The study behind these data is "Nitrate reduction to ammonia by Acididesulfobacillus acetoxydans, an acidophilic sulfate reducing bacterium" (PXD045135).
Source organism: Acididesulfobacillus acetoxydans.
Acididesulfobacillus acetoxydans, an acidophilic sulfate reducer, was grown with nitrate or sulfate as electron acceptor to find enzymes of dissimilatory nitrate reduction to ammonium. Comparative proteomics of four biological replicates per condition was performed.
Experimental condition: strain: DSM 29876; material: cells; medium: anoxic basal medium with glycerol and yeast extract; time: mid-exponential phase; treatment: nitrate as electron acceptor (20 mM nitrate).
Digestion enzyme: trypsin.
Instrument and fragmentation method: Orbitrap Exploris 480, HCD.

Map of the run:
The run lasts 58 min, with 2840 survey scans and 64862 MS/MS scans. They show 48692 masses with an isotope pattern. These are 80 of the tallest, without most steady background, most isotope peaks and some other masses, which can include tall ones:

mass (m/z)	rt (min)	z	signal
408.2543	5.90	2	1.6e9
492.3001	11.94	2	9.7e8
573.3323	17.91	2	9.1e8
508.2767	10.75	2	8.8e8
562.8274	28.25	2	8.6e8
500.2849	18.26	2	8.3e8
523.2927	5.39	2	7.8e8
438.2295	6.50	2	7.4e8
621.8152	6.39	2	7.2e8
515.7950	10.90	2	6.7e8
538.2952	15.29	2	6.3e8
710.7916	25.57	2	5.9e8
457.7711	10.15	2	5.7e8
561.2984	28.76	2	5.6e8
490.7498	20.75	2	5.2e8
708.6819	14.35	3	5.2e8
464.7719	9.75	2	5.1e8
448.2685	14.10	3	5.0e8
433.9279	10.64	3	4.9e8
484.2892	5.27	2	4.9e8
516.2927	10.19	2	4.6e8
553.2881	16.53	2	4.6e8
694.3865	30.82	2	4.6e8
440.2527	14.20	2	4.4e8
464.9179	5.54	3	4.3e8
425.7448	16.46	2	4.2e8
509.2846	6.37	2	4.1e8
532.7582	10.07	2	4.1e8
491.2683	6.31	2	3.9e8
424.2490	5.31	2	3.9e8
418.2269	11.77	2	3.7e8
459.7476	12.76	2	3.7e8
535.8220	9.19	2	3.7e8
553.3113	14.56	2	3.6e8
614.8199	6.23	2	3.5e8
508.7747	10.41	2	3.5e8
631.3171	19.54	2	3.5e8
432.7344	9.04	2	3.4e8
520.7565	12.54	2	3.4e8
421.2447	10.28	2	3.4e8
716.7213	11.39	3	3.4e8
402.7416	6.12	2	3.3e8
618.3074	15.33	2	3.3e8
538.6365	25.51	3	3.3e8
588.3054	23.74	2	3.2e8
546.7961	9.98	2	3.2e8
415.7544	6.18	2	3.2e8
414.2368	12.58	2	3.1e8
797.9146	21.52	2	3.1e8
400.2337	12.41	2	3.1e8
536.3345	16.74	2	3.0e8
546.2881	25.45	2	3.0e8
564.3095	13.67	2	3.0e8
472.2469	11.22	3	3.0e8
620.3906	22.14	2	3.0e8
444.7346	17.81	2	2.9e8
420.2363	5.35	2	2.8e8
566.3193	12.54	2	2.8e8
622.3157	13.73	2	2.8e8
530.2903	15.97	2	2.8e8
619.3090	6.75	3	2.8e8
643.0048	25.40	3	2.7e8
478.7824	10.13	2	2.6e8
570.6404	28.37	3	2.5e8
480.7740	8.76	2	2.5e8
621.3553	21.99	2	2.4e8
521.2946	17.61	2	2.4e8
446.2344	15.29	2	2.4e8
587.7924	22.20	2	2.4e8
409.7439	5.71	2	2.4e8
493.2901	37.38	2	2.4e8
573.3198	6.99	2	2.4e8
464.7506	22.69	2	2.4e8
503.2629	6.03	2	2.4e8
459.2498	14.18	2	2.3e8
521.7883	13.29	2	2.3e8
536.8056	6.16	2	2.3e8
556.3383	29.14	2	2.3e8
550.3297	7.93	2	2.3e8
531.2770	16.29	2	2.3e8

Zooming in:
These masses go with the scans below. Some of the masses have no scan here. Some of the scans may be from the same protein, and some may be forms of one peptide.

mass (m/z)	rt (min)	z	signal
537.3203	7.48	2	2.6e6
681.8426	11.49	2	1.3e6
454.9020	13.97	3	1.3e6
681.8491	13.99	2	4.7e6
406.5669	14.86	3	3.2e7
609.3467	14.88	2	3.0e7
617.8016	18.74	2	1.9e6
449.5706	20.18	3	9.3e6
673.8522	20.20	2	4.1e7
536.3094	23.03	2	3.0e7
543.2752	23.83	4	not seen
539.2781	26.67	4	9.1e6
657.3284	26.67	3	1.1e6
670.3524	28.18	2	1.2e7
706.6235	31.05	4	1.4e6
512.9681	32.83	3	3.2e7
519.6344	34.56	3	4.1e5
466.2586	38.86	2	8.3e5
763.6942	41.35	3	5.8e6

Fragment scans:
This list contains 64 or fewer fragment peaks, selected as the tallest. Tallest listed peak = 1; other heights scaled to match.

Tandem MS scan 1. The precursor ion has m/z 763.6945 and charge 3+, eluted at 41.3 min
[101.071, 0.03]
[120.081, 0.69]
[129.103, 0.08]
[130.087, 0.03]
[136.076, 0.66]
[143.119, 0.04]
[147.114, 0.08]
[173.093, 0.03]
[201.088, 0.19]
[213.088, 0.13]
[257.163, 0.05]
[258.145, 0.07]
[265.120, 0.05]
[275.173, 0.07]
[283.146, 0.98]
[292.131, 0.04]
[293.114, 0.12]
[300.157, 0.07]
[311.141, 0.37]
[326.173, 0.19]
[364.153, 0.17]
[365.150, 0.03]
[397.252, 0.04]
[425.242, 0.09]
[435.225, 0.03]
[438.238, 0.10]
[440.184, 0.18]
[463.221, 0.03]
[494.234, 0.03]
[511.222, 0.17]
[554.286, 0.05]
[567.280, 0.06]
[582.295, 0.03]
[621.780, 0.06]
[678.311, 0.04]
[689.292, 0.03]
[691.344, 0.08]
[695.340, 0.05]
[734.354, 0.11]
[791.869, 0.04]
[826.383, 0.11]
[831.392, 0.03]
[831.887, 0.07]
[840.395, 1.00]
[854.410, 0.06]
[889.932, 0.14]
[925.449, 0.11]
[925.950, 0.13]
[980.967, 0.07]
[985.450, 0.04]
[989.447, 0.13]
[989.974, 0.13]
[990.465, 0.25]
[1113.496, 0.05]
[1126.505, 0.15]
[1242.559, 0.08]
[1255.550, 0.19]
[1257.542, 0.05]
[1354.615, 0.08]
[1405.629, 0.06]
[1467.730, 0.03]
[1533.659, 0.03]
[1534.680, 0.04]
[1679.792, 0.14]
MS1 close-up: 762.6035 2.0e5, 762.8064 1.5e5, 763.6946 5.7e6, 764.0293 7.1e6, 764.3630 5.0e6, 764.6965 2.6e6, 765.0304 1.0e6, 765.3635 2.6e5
Assignment: FYEAVPDLVEHYMQEYQK, probability 0.99
Identified fragments:
147.114  y1
275.173  y2
438.238  y3
567.280  y4
695.340  y5
826.383  y6
989.447  y7
1126.505  y8
1255.550  y9
1354.615  y10
734.354  y11 2+
791.869  y12 2+
1679.792  y13
840.395  y13 2+
889.932  y14 2+
925.449  y15 2+
989.974  y16 2+
311.141  b2
440.184  b3
511.222  b4
129.103  y1-H2O
130.087  y1-NH3
257.163  y2-H2O
258.145  y2-NH3
678.311  y5-NH3
831.392  y13-H2O 2+
831.887  y13-NH3 2+
980.967  y16-H2O 2+
283.146  a2
173.093  internal-EA-CO
201.088  internal-EA
213.088  internal-PD
265.120  internal-YE-CO
292.131  internal-YQ
293.114  internal-YE
300.157  internal-EAV
326.173  internal-PDL
364.153  internal-YEA
425.242  internal-VPDL
463.221  internal-YEAV
554.286  internal-PDLVE
691.344  internal-PDLVEH
101.071  imm(Q)
120.081  imm(F)
136.076  imm(Y)
925.950  y15 2+ isotope

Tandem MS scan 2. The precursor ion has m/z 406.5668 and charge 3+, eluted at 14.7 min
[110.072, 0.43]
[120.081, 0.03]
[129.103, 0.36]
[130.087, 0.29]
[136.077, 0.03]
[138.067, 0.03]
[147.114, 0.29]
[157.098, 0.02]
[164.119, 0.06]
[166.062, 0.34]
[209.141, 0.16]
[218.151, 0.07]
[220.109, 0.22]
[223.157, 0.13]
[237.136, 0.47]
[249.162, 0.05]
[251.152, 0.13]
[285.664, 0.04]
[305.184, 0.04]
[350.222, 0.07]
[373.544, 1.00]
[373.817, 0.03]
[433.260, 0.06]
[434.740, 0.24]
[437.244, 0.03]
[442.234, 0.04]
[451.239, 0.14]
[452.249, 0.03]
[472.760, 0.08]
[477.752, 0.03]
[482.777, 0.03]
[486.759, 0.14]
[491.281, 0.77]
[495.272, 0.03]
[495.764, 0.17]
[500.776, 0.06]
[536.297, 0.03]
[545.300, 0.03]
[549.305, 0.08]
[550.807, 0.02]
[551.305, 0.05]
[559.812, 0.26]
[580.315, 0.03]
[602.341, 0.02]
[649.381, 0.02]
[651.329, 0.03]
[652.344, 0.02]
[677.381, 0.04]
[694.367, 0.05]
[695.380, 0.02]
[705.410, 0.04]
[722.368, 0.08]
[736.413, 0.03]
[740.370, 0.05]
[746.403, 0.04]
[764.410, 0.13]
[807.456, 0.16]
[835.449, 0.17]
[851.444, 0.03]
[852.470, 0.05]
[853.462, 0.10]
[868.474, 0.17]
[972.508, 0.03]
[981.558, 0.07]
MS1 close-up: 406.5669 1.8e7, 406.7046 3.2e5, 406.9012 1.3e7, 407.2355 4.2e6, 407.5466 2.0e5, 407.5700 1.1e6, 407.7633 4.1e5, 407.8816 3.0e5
Assignment: VHLYRPFSAK, probability 0.99
Identified fragments:
147.114  y1
218.151  y2
305.184  y3
452.249  y4
549.305  y5
705.410  y6
868.474  y7
434.740  y7 2+
981.558  y8
491.281  y8 2+
559.812  y9 2+
373.544  y9 3+
237.136  b2
350.222  b3
500.776  b8 2+
536.297  b9 2+
129.103  y1-H2O
130.087  y1-NH3
851.444  y7-NH3
550.807  y9-H2O 2+
551.305  y9-NH3 2+
495.272  b4-H2O
209.141  a2
223.157  internal-HL-CO
251.152  internal-HL
433.260  internal-LYR
110.072  imm(H)
120.081  imm(F)
136.077  imm(Y)

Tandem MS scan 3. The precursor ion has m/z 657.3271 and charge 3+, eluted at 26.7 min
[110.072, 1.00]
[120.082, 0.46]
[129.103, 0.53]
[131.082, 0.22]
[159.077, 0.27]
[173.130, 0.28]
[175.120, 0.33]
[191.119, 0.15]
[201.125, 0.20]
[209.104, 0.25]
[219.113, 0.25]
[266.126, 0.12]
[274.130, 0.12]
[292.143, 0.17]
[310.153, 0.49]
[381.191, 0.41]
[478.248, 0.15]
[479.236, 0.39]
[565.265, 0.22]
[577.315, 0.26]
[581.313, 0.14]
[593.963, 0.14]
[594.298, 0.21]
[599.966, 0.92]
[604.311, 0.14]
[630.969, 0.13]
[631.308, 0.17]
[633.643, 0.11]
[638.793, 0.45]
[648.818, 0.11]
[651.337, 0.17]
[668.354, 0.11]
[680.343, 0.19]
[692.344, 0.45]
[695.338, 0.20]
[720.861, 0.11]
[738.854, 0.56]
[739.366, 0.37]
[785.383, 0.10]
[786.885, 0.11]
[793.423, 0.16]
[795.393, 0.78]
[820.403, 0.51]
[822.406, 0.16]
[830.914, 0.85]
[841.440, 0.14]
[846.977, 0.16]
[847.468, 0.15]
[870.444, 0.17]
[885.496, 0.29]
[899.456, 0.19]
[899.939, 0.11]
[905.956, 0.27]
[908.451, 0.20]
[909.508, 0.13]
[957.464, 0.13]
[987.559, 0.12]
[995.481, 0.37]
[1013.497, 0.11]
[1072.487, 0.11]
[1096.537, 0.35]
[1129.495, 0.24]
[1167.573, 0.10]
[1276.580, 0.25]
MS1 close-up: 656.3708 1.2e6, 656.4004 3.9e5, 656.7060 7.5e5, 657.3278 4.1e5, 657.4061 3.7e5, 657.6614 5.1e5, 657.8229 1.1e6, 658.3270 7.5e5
Assignment: ATHALSIFGDHQDVMATR, probability 0.99
Identified fragments:
175.120  y1
478.248  y4
577.315  y5
692.344  y6
820.403  y7
957.464  y8
479.236  y8 2+
1072.487  y9
565.265  y10 2+
1276.580  y11
638.793  y11 2+
695.338  y12 2+
738.854  y13 2+
795.393  y14 2+
830.914  y15 2+
599.966  y16 3+
310.153  b3
381.191  b4
581.313  b6
786.885  y14-NH3 2+
822.406  y15-NH3 2+
292.143  b3-H2O
631.308  b12-NH3 2+
173.130  internal-LS-CO
201.125  internal-LS
209.104  internal-HA
266.126  internal-HQ
110.072  imm(H)
120.082  imm(F)

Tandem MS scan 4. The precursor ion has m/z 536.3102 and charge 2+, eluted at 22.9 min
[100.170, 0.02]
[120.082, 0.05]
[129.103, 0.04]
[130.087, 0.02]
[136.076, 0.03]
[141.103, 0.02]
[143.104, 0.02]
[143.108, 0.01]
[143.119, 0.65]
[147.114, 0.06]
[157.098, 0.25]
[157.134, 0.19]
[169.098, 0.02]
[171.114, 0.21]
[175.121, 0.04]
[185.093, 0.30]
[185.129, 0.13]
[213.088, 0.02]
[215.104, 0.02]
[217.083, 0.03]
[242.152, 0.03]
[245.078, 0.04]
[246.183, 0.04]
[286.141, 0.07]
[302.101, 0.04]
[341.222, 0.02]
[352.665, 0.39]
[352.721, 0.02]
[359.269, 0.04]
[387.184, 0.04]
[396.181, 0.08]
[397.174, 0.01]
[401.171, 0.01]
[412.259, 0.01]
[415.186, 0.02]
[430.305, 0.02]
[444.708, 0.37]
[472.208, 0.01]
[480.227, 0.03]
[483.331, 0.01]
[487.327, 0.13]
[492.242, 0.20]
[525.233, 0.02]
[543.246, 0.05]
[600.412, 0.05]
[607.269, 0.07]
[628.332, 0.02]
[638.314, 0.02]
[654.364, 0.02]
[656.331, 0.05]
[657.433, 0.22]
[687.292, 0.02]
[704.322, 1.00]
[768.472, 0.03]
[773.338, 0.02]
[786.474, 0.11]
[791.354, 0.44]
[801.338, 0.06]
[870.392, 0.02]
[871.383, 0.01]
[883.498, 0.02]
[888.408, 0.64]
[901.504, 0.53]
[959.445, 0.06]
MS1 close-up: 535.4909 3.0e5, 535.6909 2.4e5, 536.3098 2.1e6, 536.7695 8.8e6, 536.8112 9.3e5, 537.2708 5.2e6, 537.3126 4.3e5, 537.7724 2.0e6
Assignment: AVDEGIGALVK, probability 0.99
Identified fragments:
147.114  y1
246.183  y2
359.269  y3
430.305  y4
487.327  y5
600.412  y6
657.433  y7
786.474  y8
901.504  y9
171.114  b2
286.141  b3
415.186  b4
472.208  b5
129.103  y1-H2O
130.087  y1-NH3
768.472  y8-H2O
883.498  y9-H2O
397.174  b4-H2O
143.119  a2
242.152  internal-IGA
302.101  internal-DEG
341.222  internal-GALV
401.171  internal-VDEG
Probable co-eluting peptide: IAPSPDWMR (2+, m/z 536.77): y1 175.121, b2 185.129, y3 492.242, y4 607.269, y5 704.322, y6 791.354, y7 888.408, y8 959.445

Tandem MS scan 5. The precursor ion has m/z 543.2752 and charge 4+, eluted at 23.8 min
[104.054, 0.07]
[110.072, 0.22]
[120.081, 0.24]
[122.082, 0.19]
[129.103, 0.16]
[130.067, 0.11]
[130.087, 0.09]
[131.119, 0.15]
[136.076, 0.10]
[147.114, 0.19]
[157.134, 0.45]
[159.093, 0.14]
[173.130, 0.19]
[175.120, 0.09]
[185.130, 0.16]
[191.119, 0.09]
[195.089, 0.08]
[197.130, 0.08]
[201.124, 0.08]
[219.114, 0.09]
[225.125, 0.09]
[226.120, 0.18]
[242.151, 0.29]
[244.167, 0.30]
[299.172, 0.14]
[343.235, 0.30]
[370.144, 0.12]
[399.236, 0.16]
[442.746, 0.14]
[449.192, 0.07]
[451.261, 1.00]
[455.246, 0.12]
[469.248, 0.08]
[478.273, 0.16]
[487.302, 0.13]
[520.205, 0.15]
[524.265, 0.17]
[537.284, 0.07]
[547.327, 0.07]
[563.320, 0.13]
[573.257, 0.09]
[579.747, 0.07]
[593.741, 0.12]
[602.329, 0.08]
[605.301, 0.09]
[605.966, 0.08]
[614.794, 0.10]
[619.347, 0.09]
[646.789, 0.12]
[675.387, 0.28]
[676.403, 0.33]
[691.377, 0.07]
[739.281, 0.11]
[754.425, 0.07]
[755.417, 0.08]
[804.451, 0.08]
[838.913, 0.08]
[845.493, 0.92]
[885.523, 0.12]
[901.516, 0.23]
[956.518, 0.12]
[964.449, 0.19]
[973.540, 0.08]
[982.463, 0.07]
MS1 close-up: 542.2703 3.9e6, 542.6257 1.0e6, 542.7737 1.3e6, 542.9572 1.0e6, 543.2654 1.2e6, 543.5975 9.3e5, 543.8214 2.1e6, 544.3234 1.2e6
Assignment: ALATHALSIFGDHQDVM[Oxidation]ATR, probability 0.90
Identified fragments:
175.120  y1
573.257  y10 2+
646.789  y11 2+
605.301  y16 3+
185.130  b2
838.913  b16 2+
614.794  y11-CH4SO 2+
157.134  a2
104.054  imm(M)
110.072  imm(H)
120.081  imm(F)
Probable co-eluting peptide: IQGIGAGFVPK (2+, m/z 543.82): y1 147.114, b2 242.151, y2 244.167, b3 299.172, y3 343.235, y5 547.327, y7 675.387, y9 845.493

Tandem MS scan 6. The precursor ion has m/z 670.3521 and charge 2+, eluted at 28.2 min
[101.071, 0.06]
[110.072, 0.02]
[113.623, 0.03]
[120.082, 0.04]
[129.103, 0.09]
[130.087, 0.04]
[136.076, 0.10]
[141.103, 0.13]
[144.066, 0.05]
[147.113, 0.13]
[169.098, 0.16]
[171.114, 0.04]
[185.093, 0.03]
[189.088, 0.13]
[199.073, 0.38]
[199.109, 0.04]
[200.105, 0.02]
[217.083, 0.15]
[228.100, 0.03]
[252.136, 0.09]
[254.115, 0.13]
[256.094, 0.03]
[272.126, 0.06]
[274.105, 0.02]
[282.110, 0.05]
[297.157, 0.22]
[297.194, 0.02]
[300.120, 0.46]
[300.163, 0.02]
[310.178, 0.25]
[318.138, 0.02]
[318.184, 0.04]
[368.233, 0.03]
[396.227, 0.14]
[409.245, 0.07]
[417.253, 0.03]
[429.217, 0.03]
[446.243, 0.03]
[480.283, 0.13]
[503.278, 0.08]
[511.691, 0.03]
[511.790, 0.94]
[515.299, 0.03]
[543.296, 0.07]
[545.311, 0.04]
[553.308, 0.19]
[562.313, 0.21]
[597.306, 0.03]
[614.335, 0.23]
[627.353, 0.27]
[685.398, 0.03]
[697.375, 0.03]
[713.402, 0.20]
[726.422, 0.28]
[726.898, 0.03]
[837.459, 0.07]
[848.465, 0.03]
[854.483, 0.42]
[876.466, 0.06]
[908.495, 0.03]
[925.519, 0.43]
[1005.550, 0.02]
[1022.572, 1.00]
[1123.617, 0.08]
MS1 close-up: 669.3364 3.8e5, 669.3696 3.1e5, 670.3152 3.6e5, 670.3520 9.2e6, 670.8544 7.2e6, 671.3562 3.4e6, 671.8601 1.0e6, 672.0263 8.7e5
Assignment: DTTPAQVFAVYK, probability 0.99
Identified fragments:
147.113  y1
310.178  y2
409.245  y3
480.283  y4
627.353  y5
726.422  y6
854.483  y7
925.519  y8
1022.572  y9
511.790  y9 2+
1123.617  y10
562.313  y10 2+
217.083  b2
129.103  y1-H2O
130.087  y1-NH3
837.459  y7-NH3
908.495  y8-NH3
1005.550  y9-NH3
503.278  y9-NH3 2+
553.308  y10-H2O 2+
199.073  b2-H2O
300.120  b3-H2O
189.088  a2
141.103  internal-PA-CO
169.098  internal-PA
171.114  internal-AV
199.109  internal-TP
200.105  internal-AQ
297.157  internal-PAQ
318.184  internal-VFA
396.227  internal-PAQV
417.253  internal-VFAV
446.243  internal-AQVF
543.296  internal-PAQVF
614.335  internal-PAQVFA
101.071  imm(Q)
120.082  imm(F)
136.076  imm(Y)

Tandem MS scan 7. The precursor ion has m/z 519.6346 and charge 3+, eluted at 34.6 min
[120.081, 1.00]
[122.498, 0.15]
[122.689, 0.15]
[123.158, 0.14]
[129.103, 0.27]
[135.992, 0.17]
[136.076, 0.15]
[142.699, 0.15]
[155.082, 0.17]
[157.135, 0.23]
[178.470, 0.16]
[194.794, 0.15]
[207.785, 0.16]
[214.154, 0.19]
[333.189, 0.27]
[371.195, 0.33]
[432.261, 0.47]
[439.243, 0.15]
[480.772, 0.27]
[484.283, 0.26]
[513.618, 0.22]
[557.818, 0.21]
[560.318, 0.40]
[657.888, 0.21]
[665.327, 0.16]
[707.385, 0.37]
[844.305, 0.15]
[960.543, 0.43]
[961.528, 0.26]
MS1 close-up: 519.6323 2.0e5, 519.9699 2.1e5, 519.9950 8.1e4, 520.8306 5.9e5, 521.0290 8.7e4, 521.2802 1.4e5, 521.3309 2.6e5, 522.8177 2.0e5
Assignment: IAGELLPGVFQVSAR, probability 0.99
Identified fragments:
333.189  y3
432.261  y4
560.318  y5
707.385  y6
960.543  y9
480.772  y9 2+
371.195  b4
484.283  b5
157.135  a2
214.154  a3
155.082  internal-PG
120.081  imm(F)

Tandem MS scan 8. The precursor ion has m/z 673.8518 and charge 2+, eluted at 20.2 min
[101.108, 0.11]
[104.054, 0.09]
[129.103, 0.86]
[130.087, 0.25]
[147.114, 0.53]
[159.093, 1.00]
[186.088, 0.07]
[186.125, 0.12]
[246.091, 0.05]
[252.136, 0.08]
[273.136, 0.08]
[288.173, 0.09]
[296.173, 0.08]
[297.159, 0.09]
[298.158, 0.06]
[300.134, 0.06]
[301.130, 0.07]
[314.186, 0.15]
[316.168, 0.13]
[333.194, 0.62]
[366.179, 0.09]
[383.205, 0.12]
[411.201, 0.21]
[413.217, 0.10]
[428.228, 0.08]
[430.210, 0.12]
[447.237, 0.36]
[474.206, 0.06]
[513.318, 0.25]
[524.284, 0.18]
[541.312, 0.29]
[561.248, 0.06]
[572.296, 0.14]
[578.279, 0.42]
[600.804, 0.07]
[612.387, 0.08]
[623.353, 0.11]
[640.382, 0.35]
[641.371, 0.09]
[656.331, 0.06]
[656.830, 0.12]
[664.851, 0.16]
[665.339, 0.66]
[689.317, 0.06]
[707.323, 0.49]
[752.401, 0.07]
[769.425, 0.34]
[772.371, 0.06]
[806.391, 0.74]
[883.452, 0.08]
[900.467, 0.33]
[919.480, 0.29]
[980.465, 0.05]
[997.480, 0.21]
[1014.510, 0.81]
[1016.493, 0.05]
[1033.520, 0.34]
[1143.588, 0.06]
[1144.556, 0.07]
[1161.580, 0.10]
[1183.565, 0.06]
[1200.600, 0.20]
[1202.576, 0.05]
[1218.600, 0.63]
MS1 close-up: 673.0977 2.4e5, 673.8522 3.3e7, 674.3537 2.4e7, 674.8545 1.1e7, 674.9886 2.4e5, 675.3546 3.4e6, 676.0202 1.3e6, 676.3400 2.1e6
Assignment: KGQNIVEMNWK, probability 0.99
Identified fragments:
147.114  y1
333.194  y2
447.237  y3
578.279  y4
707.323  y5
806.391  y6
919.480  y7
1033.520  y8
1161.580  y9
1218.600  y10
186.125  b2
314.186  b3
428.228  b4
541.312  b5
640.382  b6
769.425  b7
900.467  b8
1014.510  b9
1200.600  b10
600.804  b10 2+
129.103  y1-H2O
130.087  y1-NH3
316.168  y2-NH3
430.210  y3-NH3
561.248  y4-NH3
689.317  y5-H2O
1016.493  y8-NH3
1144.556  y9-NH3
296.173  b3-H2O
297.159  b3-NH3
411.201  b4-NH3
524.284  b5-NH3
623.353  b6-NH3
752.401  b7-NH3
997.480  b9-NH3
1183.565  b10-NH3
101.108  a1
513.318  a5
612.387  a6
664.851  p-H2O 2+
665.339  p-NH3 2+
186.088  internal-GQ
246.091  internal-MN
273.136  internal-NW-CO
300.134  internal-GQN
301.130  internal-NW
413.217  internal-GQNI
474.206  internal-VEMN
104.054  imm(M)
159.093  imm(W)

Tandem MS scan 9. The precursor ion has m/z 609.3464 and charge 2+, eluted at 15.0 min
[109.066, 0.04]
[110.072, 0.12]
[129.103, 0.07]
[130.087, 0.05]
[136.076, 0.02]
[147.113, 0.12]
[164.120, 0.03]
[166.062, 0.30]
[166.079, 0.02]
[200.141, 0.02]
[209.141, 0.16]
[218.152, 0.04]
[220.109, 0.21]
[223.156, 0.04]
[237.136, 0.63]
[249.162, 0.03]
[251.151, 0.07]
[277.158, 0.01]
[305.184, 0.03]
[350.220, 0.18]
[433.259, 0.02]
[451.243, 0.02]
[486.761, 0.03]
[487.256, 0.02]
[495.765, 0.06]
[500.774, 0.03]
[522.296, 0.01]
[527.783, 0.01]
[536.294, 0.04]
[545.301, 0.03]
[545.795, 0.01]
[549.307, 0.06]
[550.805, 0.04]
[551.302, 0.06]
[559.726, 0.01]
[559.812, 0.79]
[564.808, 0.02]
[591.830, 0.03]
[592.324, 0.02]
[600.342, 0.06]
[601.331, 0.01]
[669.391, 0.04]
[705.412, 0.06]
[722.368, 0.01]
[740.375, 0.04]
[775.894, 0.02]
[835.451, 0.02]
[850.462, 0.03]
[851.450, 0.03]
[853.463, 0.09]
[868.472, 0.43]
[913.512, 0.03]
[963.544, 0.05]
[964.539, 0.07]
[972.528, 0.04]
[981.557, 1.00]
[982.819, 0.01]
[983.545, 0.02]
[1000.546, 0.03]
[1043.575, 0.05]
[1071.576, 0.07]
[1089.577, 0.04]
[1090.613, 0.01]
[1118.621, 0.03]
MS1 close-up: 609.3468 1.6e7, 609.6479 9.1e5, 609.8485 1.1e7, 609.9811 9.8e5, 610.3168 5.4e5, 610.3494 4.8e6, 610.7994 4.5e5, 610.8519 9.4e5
Same neutral mass as scan 2, in a different charge state and at about the same time. Shared peaks include scan 2's y1, y2, y3, y5, y6, y7, y8 and y9 2+.
Assignment: VHLYRPFSAK, probability 0.99
Identified fragments:
147.113  y1
218.152  y2
305.184  y3
549.307  y5
705.412  y6
868.472  y7
981.557  y8
1118.621  y9
559.812  y9 2+
237.136  b2
350.220  b3
669.391  b5
913.512  b7
1000.546  b8
500.774  b8 2+
1071.576  b9
536.294  b9 2+
129.103  y1-H2O
130.087  y1-NH3
200.141  y2-H2O
850.462  y7-H2O
851.450  y7-NH3
963.544  y8-H2O
964.539  y8-NH3
550.805  y9-H2O 2+
551.302  y9-NH3 2+
527.783  b9-NH3 2+
209.141  a2
600.342  p-H2O 2+
223.156  internal-HL-CO
249.162  internal-LY-CO
251.151  internal-HL
277.158  internal-LY
433.259  internal-LYR
110.072  imm(H)
136.076  imm(Y)

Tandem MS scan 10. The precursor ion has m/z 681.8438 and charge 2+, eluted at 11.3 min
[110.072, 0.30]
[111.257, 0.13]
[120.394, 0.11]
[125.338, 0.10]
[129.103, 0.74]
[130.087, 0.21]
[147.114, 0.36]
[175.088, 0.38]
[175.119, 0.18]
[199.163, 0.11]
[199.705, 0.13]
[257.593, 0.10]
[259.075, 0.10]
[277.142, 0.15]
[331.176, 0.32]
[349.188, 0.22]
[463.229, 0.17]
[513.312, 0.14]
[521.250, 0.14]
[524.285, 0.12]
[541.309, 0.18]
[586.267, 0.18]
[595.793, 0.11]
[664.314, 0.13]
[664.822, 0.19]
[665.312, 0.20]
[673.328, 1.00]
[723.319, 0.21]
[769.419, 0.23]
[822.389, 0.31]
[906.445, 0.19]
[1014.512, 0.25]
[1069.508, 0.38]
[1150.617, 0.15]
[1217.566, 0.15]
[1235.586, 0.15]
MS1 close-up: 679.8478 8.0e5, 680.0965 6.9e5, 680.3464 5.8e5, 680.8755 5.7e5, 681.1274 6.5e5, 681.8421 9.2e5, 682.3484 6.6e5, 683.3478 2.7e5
Compared with scan 8, the neutral mass is about 15.98 Da heavier. The peaks in common include that scan's b5, b7, b9 and y1. Shifted by that mass: scan 8's y3 to 463.229, y5 to 723.319, y6 to 822.389.
Assignment: KGQNIVEMNW[Oxidation]K, probability 0.90
Identified fragments:
147.114  y1
349.188  y2
463.229  y3
723.319  y5
822.389  y6
541.309  b5
769.419  b7
1014.512  b9
129.103  y1-H2O
130.087  y1-NH3
331.176  y2-H2O
1217.566  y10-NH3
524.285  b5-NH3
673.328  p-NH3 2+

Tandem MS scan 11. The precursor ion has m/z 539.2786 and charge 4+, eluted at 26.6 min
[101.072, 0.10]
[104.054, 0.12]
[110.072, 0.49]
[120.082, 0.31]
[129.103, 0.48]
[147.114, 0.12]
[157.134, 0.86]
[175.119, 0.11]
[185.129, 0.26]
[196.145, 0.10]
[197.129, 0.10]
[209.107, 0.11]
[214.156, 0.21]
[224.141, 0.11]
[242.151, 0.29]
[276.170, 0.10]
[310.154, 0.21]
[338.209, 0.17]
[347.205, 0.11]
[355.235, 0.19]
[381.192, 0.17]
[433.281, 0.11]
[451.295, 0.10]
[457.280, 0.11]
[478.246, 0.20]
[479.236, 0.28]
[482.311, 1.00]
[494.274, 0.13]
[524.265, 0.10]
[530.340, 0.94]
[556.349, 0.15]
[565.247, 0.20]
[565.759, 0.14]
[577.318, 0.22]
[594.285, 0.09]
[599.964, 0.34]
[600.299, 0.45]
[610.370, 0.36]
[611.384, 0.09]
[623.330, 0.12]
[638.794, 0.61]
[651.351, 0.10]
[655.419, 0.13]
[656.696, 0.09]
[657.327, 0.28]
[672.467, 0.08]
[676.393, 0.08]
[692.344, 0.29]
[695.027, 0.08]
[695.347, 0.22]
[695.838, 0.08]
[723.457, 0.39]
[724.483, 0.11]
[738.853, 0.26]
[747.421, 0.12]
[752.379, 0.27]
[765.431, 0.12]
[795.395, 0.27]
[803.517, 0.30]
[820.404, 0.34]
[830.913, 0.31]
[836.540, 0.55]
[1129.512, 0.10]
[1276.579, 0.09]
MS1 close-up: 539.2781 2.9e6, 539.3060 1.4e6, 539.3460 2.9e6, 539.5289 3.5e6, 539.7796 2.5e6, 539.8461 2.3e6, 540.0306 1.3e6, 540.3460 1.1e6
Against scan 5, the neutral mass is about 15.99 Da lighter. Shared peaks include that scan's b2 and y1. Moved by the same mass, divided by the ion's charge: scan 5's y11 2+ to 638.794, y16 3+ to 599.964.
Assignment: ALATHALSIFGDHQDVMATR, probability 0.99
Identified fragments:
175.119  y1
276.170  y2
347.205  y3
478.246  y4
577.318  y5
692.344  y6
820.404  y7
479.236  y8 2+
1129.512  y10
1276.579  y11
638.794  y11 2+
738.853  y13 2+
795.395  y14 2+
830.913  y15 2+
599.964  y16 3+
657.327  y18 3+
695.027  y19 3+
185.129  b2
494.274  b5
765.431  b8
747.421  b8-H2O
157.134  a2
209.107  internal-HA
310.154  internal-ATH
381.192  internal-ATHA
101.072  imm(Q)
104.054  imm(M)
110.072  imm(H)
120.082  imm(F)
600.299  y16 3+ isotope
Probable co-eluting peptide: RYFGVEPLVVGPGVK (3+, m/z 539.65): y1 147.114, y5 457.280, b4 524.265, y6 556.349, b5 623.330, y7 655.419, b6 752.379

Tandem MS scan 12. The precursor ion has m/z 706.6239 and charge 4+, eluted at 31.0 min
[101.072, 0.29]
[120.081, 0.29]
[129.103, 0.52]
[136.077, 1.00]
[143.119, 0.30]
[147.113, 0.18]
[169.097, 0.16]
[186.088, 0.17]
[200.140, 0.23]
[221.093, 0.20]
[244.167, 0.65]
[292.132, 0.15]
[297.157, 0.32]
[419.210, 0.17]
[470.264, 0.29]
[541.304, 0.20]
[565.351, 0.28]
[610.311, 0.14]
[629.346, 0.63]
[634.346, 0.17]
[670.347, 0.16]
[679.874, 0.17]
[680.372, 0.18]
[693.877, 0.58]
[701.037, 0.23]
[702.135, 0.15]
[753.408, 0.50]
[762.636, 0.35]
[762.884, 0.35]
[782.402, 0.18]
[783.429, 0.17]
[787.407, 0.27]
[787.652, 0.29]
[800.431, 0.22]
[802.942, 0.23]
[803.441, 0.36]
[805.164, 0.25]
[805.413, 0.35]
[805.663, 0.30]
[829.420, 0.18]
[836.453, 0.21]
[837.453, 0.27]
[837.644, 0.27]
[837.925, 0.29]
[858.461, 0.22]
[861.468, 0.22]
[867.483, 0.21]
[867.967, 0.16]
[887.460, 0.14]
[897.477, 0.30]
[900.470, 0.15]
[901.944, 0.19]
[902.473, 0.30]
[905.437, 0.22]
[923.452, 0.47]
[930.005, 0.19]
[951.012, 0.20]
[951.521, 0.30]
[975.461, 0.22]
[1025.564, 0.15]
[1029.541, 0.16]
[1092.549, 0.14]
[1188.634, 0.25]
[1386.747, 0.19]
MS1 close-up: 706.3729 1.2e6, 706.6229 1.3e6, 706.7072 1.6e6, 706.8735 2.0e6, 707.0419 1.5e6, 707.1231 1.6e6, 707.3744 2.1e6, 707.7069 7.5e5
Assignment: YGLGSKDTTPAQVFAVYKNLEAPEPK, probability 0.99
Identified fragments:
147.113  y1
244.167  y2
470.264  y4
541.304  y5
670.347  y6
783.429  y7
897.477  y8
1025.564  y9
1188.634  y10
679.874  y12 2+
753.408  y13 2+
802.942  y14 2+
951.012  y17 2+
634.346  y17 3+
221.093  b2
923.452  b9
610.311  b12 2+
129.103  y1-H2O
858.461  y15-NH3 2+
905.437  b9-H2O
297.157  internal-PAQ
101.072  imm(Q)
120.081  imm(F)
136.077  imm(Y)
680.372  y12 2+ isotope
803.441  y14 2+ isotope
951.521  y17 2+ isotope

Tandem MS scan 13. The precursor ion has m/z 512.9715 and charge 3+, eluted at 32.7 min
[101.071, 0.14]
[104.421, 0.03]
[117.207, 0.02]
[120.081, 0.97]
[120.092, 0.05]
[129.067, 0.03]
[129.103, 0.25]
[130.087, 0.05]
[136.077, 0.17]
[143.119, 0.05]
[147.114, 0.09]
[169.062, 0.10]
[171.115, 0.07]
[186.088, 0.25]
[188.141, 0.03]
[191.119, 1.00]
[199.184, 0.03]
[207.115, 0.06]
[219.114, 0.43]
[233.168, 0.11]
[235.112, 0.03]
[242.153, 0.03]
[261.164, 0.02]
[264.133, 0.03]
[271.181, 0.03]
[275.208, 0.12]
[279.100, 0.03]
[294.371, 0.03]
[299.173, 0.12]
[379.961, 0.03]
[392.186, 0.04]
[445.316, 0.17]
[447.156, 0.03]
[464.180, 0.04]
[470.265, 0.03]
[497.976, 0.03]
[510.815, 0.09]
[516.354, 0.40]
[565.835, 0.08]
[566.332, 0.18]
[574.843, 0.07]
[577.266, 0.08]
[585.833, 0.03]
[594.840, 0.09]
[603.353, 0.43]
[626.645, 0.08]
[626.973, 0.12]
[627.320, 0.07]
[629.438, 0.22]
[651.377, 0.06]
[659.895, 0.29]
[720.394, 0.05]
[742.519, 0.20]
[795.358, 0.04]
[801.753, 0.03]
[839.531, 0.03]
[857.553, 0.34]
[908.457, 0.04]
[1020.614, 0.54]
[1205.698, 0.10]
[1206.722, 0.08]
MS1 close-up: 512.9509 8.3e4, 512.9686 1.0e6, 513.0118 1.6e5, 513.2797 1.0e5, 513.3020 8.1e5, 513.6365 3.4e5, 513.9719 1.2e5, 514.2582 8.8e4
Assignment: AFLGQYDLLAGLKK, probability 0.90
Identified fragments:
147.114  y1
275.208  y2
445.316  y4
516.354  y5
629.438  y6
742.519  y7
857.553  y8
1020.614  y9
510.815  y9 2+
574.843  y10 2+
1205.698  y11
603.353  y11 2+
659.895  y12 2+
219.114  b2
908.457  b8
129.103  y1-H2O
130.087  y1-NH3
839.531  y8-H2O
565.835  y10-H2O 2+
566.332  y10-NH3 2+
594.840  y11-NH3 2+
651.377  y12-NH3 2+
191.119  a2
129.067  internal-AG
143.119  internal-LG-CO
171.115  internal-LG
186.088  internal-GQ
242.153  internal-LAG
279.100  internal-YD
299.173  internal-LGQ
392.186  internal-YDL
464.180  internal-GQYD
101.071  imm(Q)
120.081  imm(F)
136.077  imm(Y)

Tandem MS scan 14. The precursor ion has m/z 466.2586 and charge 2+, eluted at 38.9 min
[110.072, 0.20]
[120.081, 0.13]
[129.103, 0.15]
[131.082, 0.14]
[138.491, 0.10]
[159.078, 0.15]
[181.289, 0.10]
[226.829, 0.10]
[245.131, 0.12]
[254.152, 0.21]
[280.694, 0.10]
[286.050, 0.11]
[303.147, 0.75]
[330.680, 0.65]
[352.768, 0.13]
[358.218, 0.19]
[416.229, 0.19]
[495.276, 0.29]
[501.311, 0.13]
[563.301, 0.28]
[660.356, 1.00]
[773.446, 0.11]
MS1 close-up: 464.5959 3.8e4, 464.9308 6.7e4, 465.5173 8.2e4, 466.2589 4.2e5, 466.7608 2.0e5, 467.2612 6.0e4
Assignment: ASLPFLHF, probability 0.99
Identified fragments:
303.147  y2
416.229  y3
563.301  y4
660.356  y5
330.680  y5 2+
773.446  y6
159.078  b2
254.152  b3-H2O
131.082  a2
245.131  internal-PF
495.276  internal-PFLH
110.072  imm(H)
120.081  imm(F)

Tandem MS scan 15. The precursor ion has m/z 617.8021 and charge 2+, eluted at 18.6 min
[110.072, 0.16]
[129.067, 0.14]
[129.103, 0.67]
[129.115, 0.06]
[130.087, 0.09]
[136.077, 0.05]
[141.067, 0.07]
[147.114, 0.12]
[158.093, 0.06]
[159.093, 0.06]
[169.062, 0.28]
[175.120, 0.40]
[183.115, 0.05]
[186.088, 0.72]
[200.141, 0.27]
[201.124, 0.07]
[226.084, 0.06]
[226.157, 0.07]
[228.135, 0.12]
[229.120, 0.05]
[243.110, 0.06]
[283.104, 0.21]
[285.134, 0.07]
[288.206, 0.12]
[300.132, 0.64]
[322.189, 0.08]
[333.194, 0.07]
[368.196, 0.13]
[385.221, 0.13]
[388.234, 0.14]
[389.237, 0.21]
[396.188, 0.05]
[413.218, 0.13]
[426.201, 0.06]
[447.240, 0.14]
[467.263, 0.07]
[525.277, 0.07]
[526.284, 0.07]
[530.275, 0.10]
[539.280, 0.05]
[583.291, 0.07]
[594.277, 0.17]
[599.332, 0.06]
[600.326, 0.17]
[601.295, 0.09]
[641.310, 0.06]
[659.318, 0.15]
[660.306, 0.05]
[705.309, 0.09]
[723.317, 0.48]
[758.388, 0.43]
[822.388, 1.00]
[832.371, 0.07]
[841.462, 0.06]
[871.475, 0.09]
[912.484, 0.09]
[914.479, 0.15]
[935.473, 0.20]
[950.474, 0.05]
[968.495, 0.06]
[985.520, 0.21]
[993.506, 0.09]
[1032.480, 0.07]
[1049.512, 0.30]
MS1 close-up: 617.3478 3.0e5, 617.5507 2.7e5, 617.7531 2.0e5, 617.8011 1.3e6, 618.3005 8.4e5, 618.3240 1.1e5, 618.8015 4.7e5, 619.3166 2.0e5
Compared with scan 10, the neutral mass is about 128.08 Da lighter. The peaks in common include that scan's y1, y5 and y6. Moved by the same mass: scan 10's b5 to 413.218 (b4 here).
Assignment: GQNIVEM[Oxidation]NWK, probability 0.99
Identified fragments:
147.114  y1
333.194  y2
447.240  y3
594.277  y4
723.317  y5
822.388  y6
935.473  y7
1049.512  y8
186.088  b2
300.132  b3
413.218  b4
129.103  y1-H2O
130.087  y1-NH3
530.275  y4-CH4SO
659.318  y5-CH4SO
705.309  y5-H2O
758.388  y6-CH4SO
871.475  y7-CH4SO
985.520  y8-CH4SO
1032.480  y8-NH3
169.062  b2-NH3
283.104  b3-NH3
396.188  b4-NH3
158.093  a2
385.221  a4
200.141  internal-NI-CO
201.124  internal-VE-CO
228.135  internal-NI
229.120  internal-VE
243.110  internal-QN
159.093  imm(W)

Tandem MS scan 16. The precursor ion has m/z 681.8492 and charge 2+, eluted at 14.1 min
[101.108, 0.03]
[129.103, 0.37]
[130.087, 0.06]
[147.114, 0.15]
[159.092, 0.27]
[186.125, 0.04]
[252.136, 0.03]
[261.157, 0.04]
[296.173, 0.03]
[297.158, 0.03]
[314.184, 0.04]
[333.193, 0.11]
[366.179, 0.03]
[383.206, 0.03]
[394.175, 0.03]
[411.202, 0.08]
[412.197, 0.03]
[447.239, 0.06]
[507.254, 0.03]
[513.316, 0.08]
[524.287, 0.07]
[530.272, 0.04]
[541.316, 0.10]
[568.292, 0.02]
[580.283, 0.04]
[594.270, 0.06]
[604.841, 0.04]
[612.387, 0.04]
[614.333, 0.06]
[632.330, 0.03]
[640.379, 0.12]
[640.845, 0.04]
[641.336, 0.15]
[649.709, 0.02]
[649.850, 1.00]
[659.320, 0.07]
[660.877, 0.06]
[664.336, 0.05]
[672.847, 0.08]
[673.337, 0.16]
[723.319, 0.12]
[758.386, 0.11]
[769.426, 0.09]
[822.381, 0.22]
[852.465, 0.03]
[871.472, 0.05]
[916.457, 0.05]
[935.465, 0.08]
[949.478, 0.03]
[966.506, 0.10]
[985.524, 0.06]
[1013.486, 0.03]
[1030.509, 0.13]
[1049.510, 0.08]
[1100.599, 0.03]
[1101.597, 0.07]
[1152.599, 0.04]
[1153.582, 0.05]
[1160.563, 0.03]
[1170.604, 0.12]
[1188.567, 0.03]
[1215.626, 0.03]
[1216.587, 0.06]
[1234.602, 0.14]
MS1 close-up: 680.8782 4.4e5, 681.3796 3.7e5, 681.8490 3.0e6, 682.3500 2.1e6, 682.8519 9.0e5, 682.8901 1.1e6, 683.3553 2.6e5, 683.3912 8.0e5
Same precursor as scan 10, but 3 min later. A modification may sit on another residue here, which would move the fragments between the two sites. The peaks in common include that scan's b5, b7, y1, y5 and y6.
Assignment: KGQNIVEM[Oxidation]NWK, probability 0.99
Identified fragments:
147.114  y1
333.193  y2
447.239  y3
594.270  y4
723.319  y5
822.381  y6
935.465  y7
1049.510  y8
1234.602  y10
186.125  b2
314.184  b3
541.316  b5
640.379  b6
769.426  b7
916.457  b8
1030.509  b9
1216.587  b10
129.103  y1-H2O
130.087  y1-NH3
530.272  y4-CH4SO
659.320  y5-CH4SO
758.386  y6-CH4SO
871.472  y7-CH4SO
1160.563  y9-NH3
580.283  y9-H2O 2+
1170.604  y10-CH4SO
296.173  b3-H2O
297.158  b3-NH3
411.202  b4-NH3
524.287  b5-NH3
852.465  b8-CH4SO
966.506  b9-CH4SO
1013.486  b9-NH3
101.108  a1
513.316  a5
612.387  a6
649.850  p-CH4SO 2+
672.847  p-H2O 2+
673.337  p-NH3 2+
159.092  imm(W)

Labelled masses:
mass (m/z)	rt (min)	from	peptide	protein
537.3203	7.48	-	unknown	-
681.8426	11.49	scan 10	KGQNIVEMNW[Oxidation]K	Pyruvate:ferredoxin oxidoreductase (A0A8S0XVN2)
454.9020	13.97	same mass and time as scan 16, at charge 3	KGQNIVEM[Oxidation]NWK	Pyruvate:ferredoxin oxidoreductase (A0A8S0XVN2)
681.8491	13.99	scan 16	KGQNIVEM[Oxidation]NWK	Pyruvate:ferredoxin oxidoreductase (A0A8S0XVN2)
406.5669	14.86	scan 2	VHLYRPFSAK	Pyruvate:ferredoxin oxidoreductase (A0A8S0XVN2)
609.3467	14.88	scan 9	VHLYRPFSAK	Pyruvate:ferredoxin oxidoreductase (A0A8S0XVN2)
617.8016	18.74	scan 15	GQNIVEM[Oxidation]NWK	Pyruvate:ferredoxin oxidoreductase (A0A8S0XVN2)
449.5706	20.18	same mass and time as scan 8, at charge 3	KGQNIVEMNWK	Pyruvate:ferredoxin oxidoreductase (A0A8S0XVN2)
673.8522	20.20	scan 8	KGQNIVEMNWK	Pyruvate:ferredoxin oxidoreductase (A0A8S0XVN2)
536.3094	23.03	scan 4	AVDEGIGALVK	Pyruvate:ferredoxin oxidoreductase (A0A8S0XVN2)
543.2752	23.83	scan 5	ALATHALSIFGDHQDVM[Oxidation]ATR	Pyruvate:ferredoxin oxidoreductase (A0A8S0XVN2)
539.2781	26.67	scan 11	ALATHALSIFGDHQDVMATR	Pyruvate:ferredoxin oxidoreductase (A0A8S0XVN2)
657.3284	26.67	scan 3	ATHALSIFGDHQDVMATR	Pyruvate:ferredoxin oxidoreductase (A0A8S0XVN2)
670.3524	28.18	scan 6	DTTPAQVFAVYK	Pyruvate:ferredoxin oxidoreductase (A0A8S0XVN2)
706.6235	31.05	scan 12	YGLGSKDTTPAQVFAVYKNLEAPEPK	Pyruvate:ferredoxin oxidoreductase (A0A8S0XVN2)
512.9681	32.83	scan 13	AFLGQYDLLAGLKK	Pyruvate:ferredoxin oxidoreductase (A0A8S0XVN2)
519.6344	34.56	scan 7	IAGELLPGVFQVSAR	Pyruvate:ferredoxin oxidoreductase (A0A8S0XVN2)
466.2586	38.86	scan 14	ASLPFLHF	Pyruvate:ferredoxin oxidoreductase (A0A8S0XVN2)
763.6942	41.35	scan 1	FYEAVPDLVEHYMQEYQK	Pyruvate:ferredoxin oxidoreductase (A0A8S0XVN2)

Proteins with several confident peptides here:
- Scans 1, 2, 3, 4, 5, 6, 7, 8, 9, 10, 11, 12, 13, 14, 15 and 16: 12 peptides of Pyruvate:ferredoxin oxidoreductase (DEACI_1060, A0A8S0XVN2). These scans cover residues 100-134, 163-170, 235-252, 302-311, 362-387, 492-505 and 592-613 of its 1178 residues.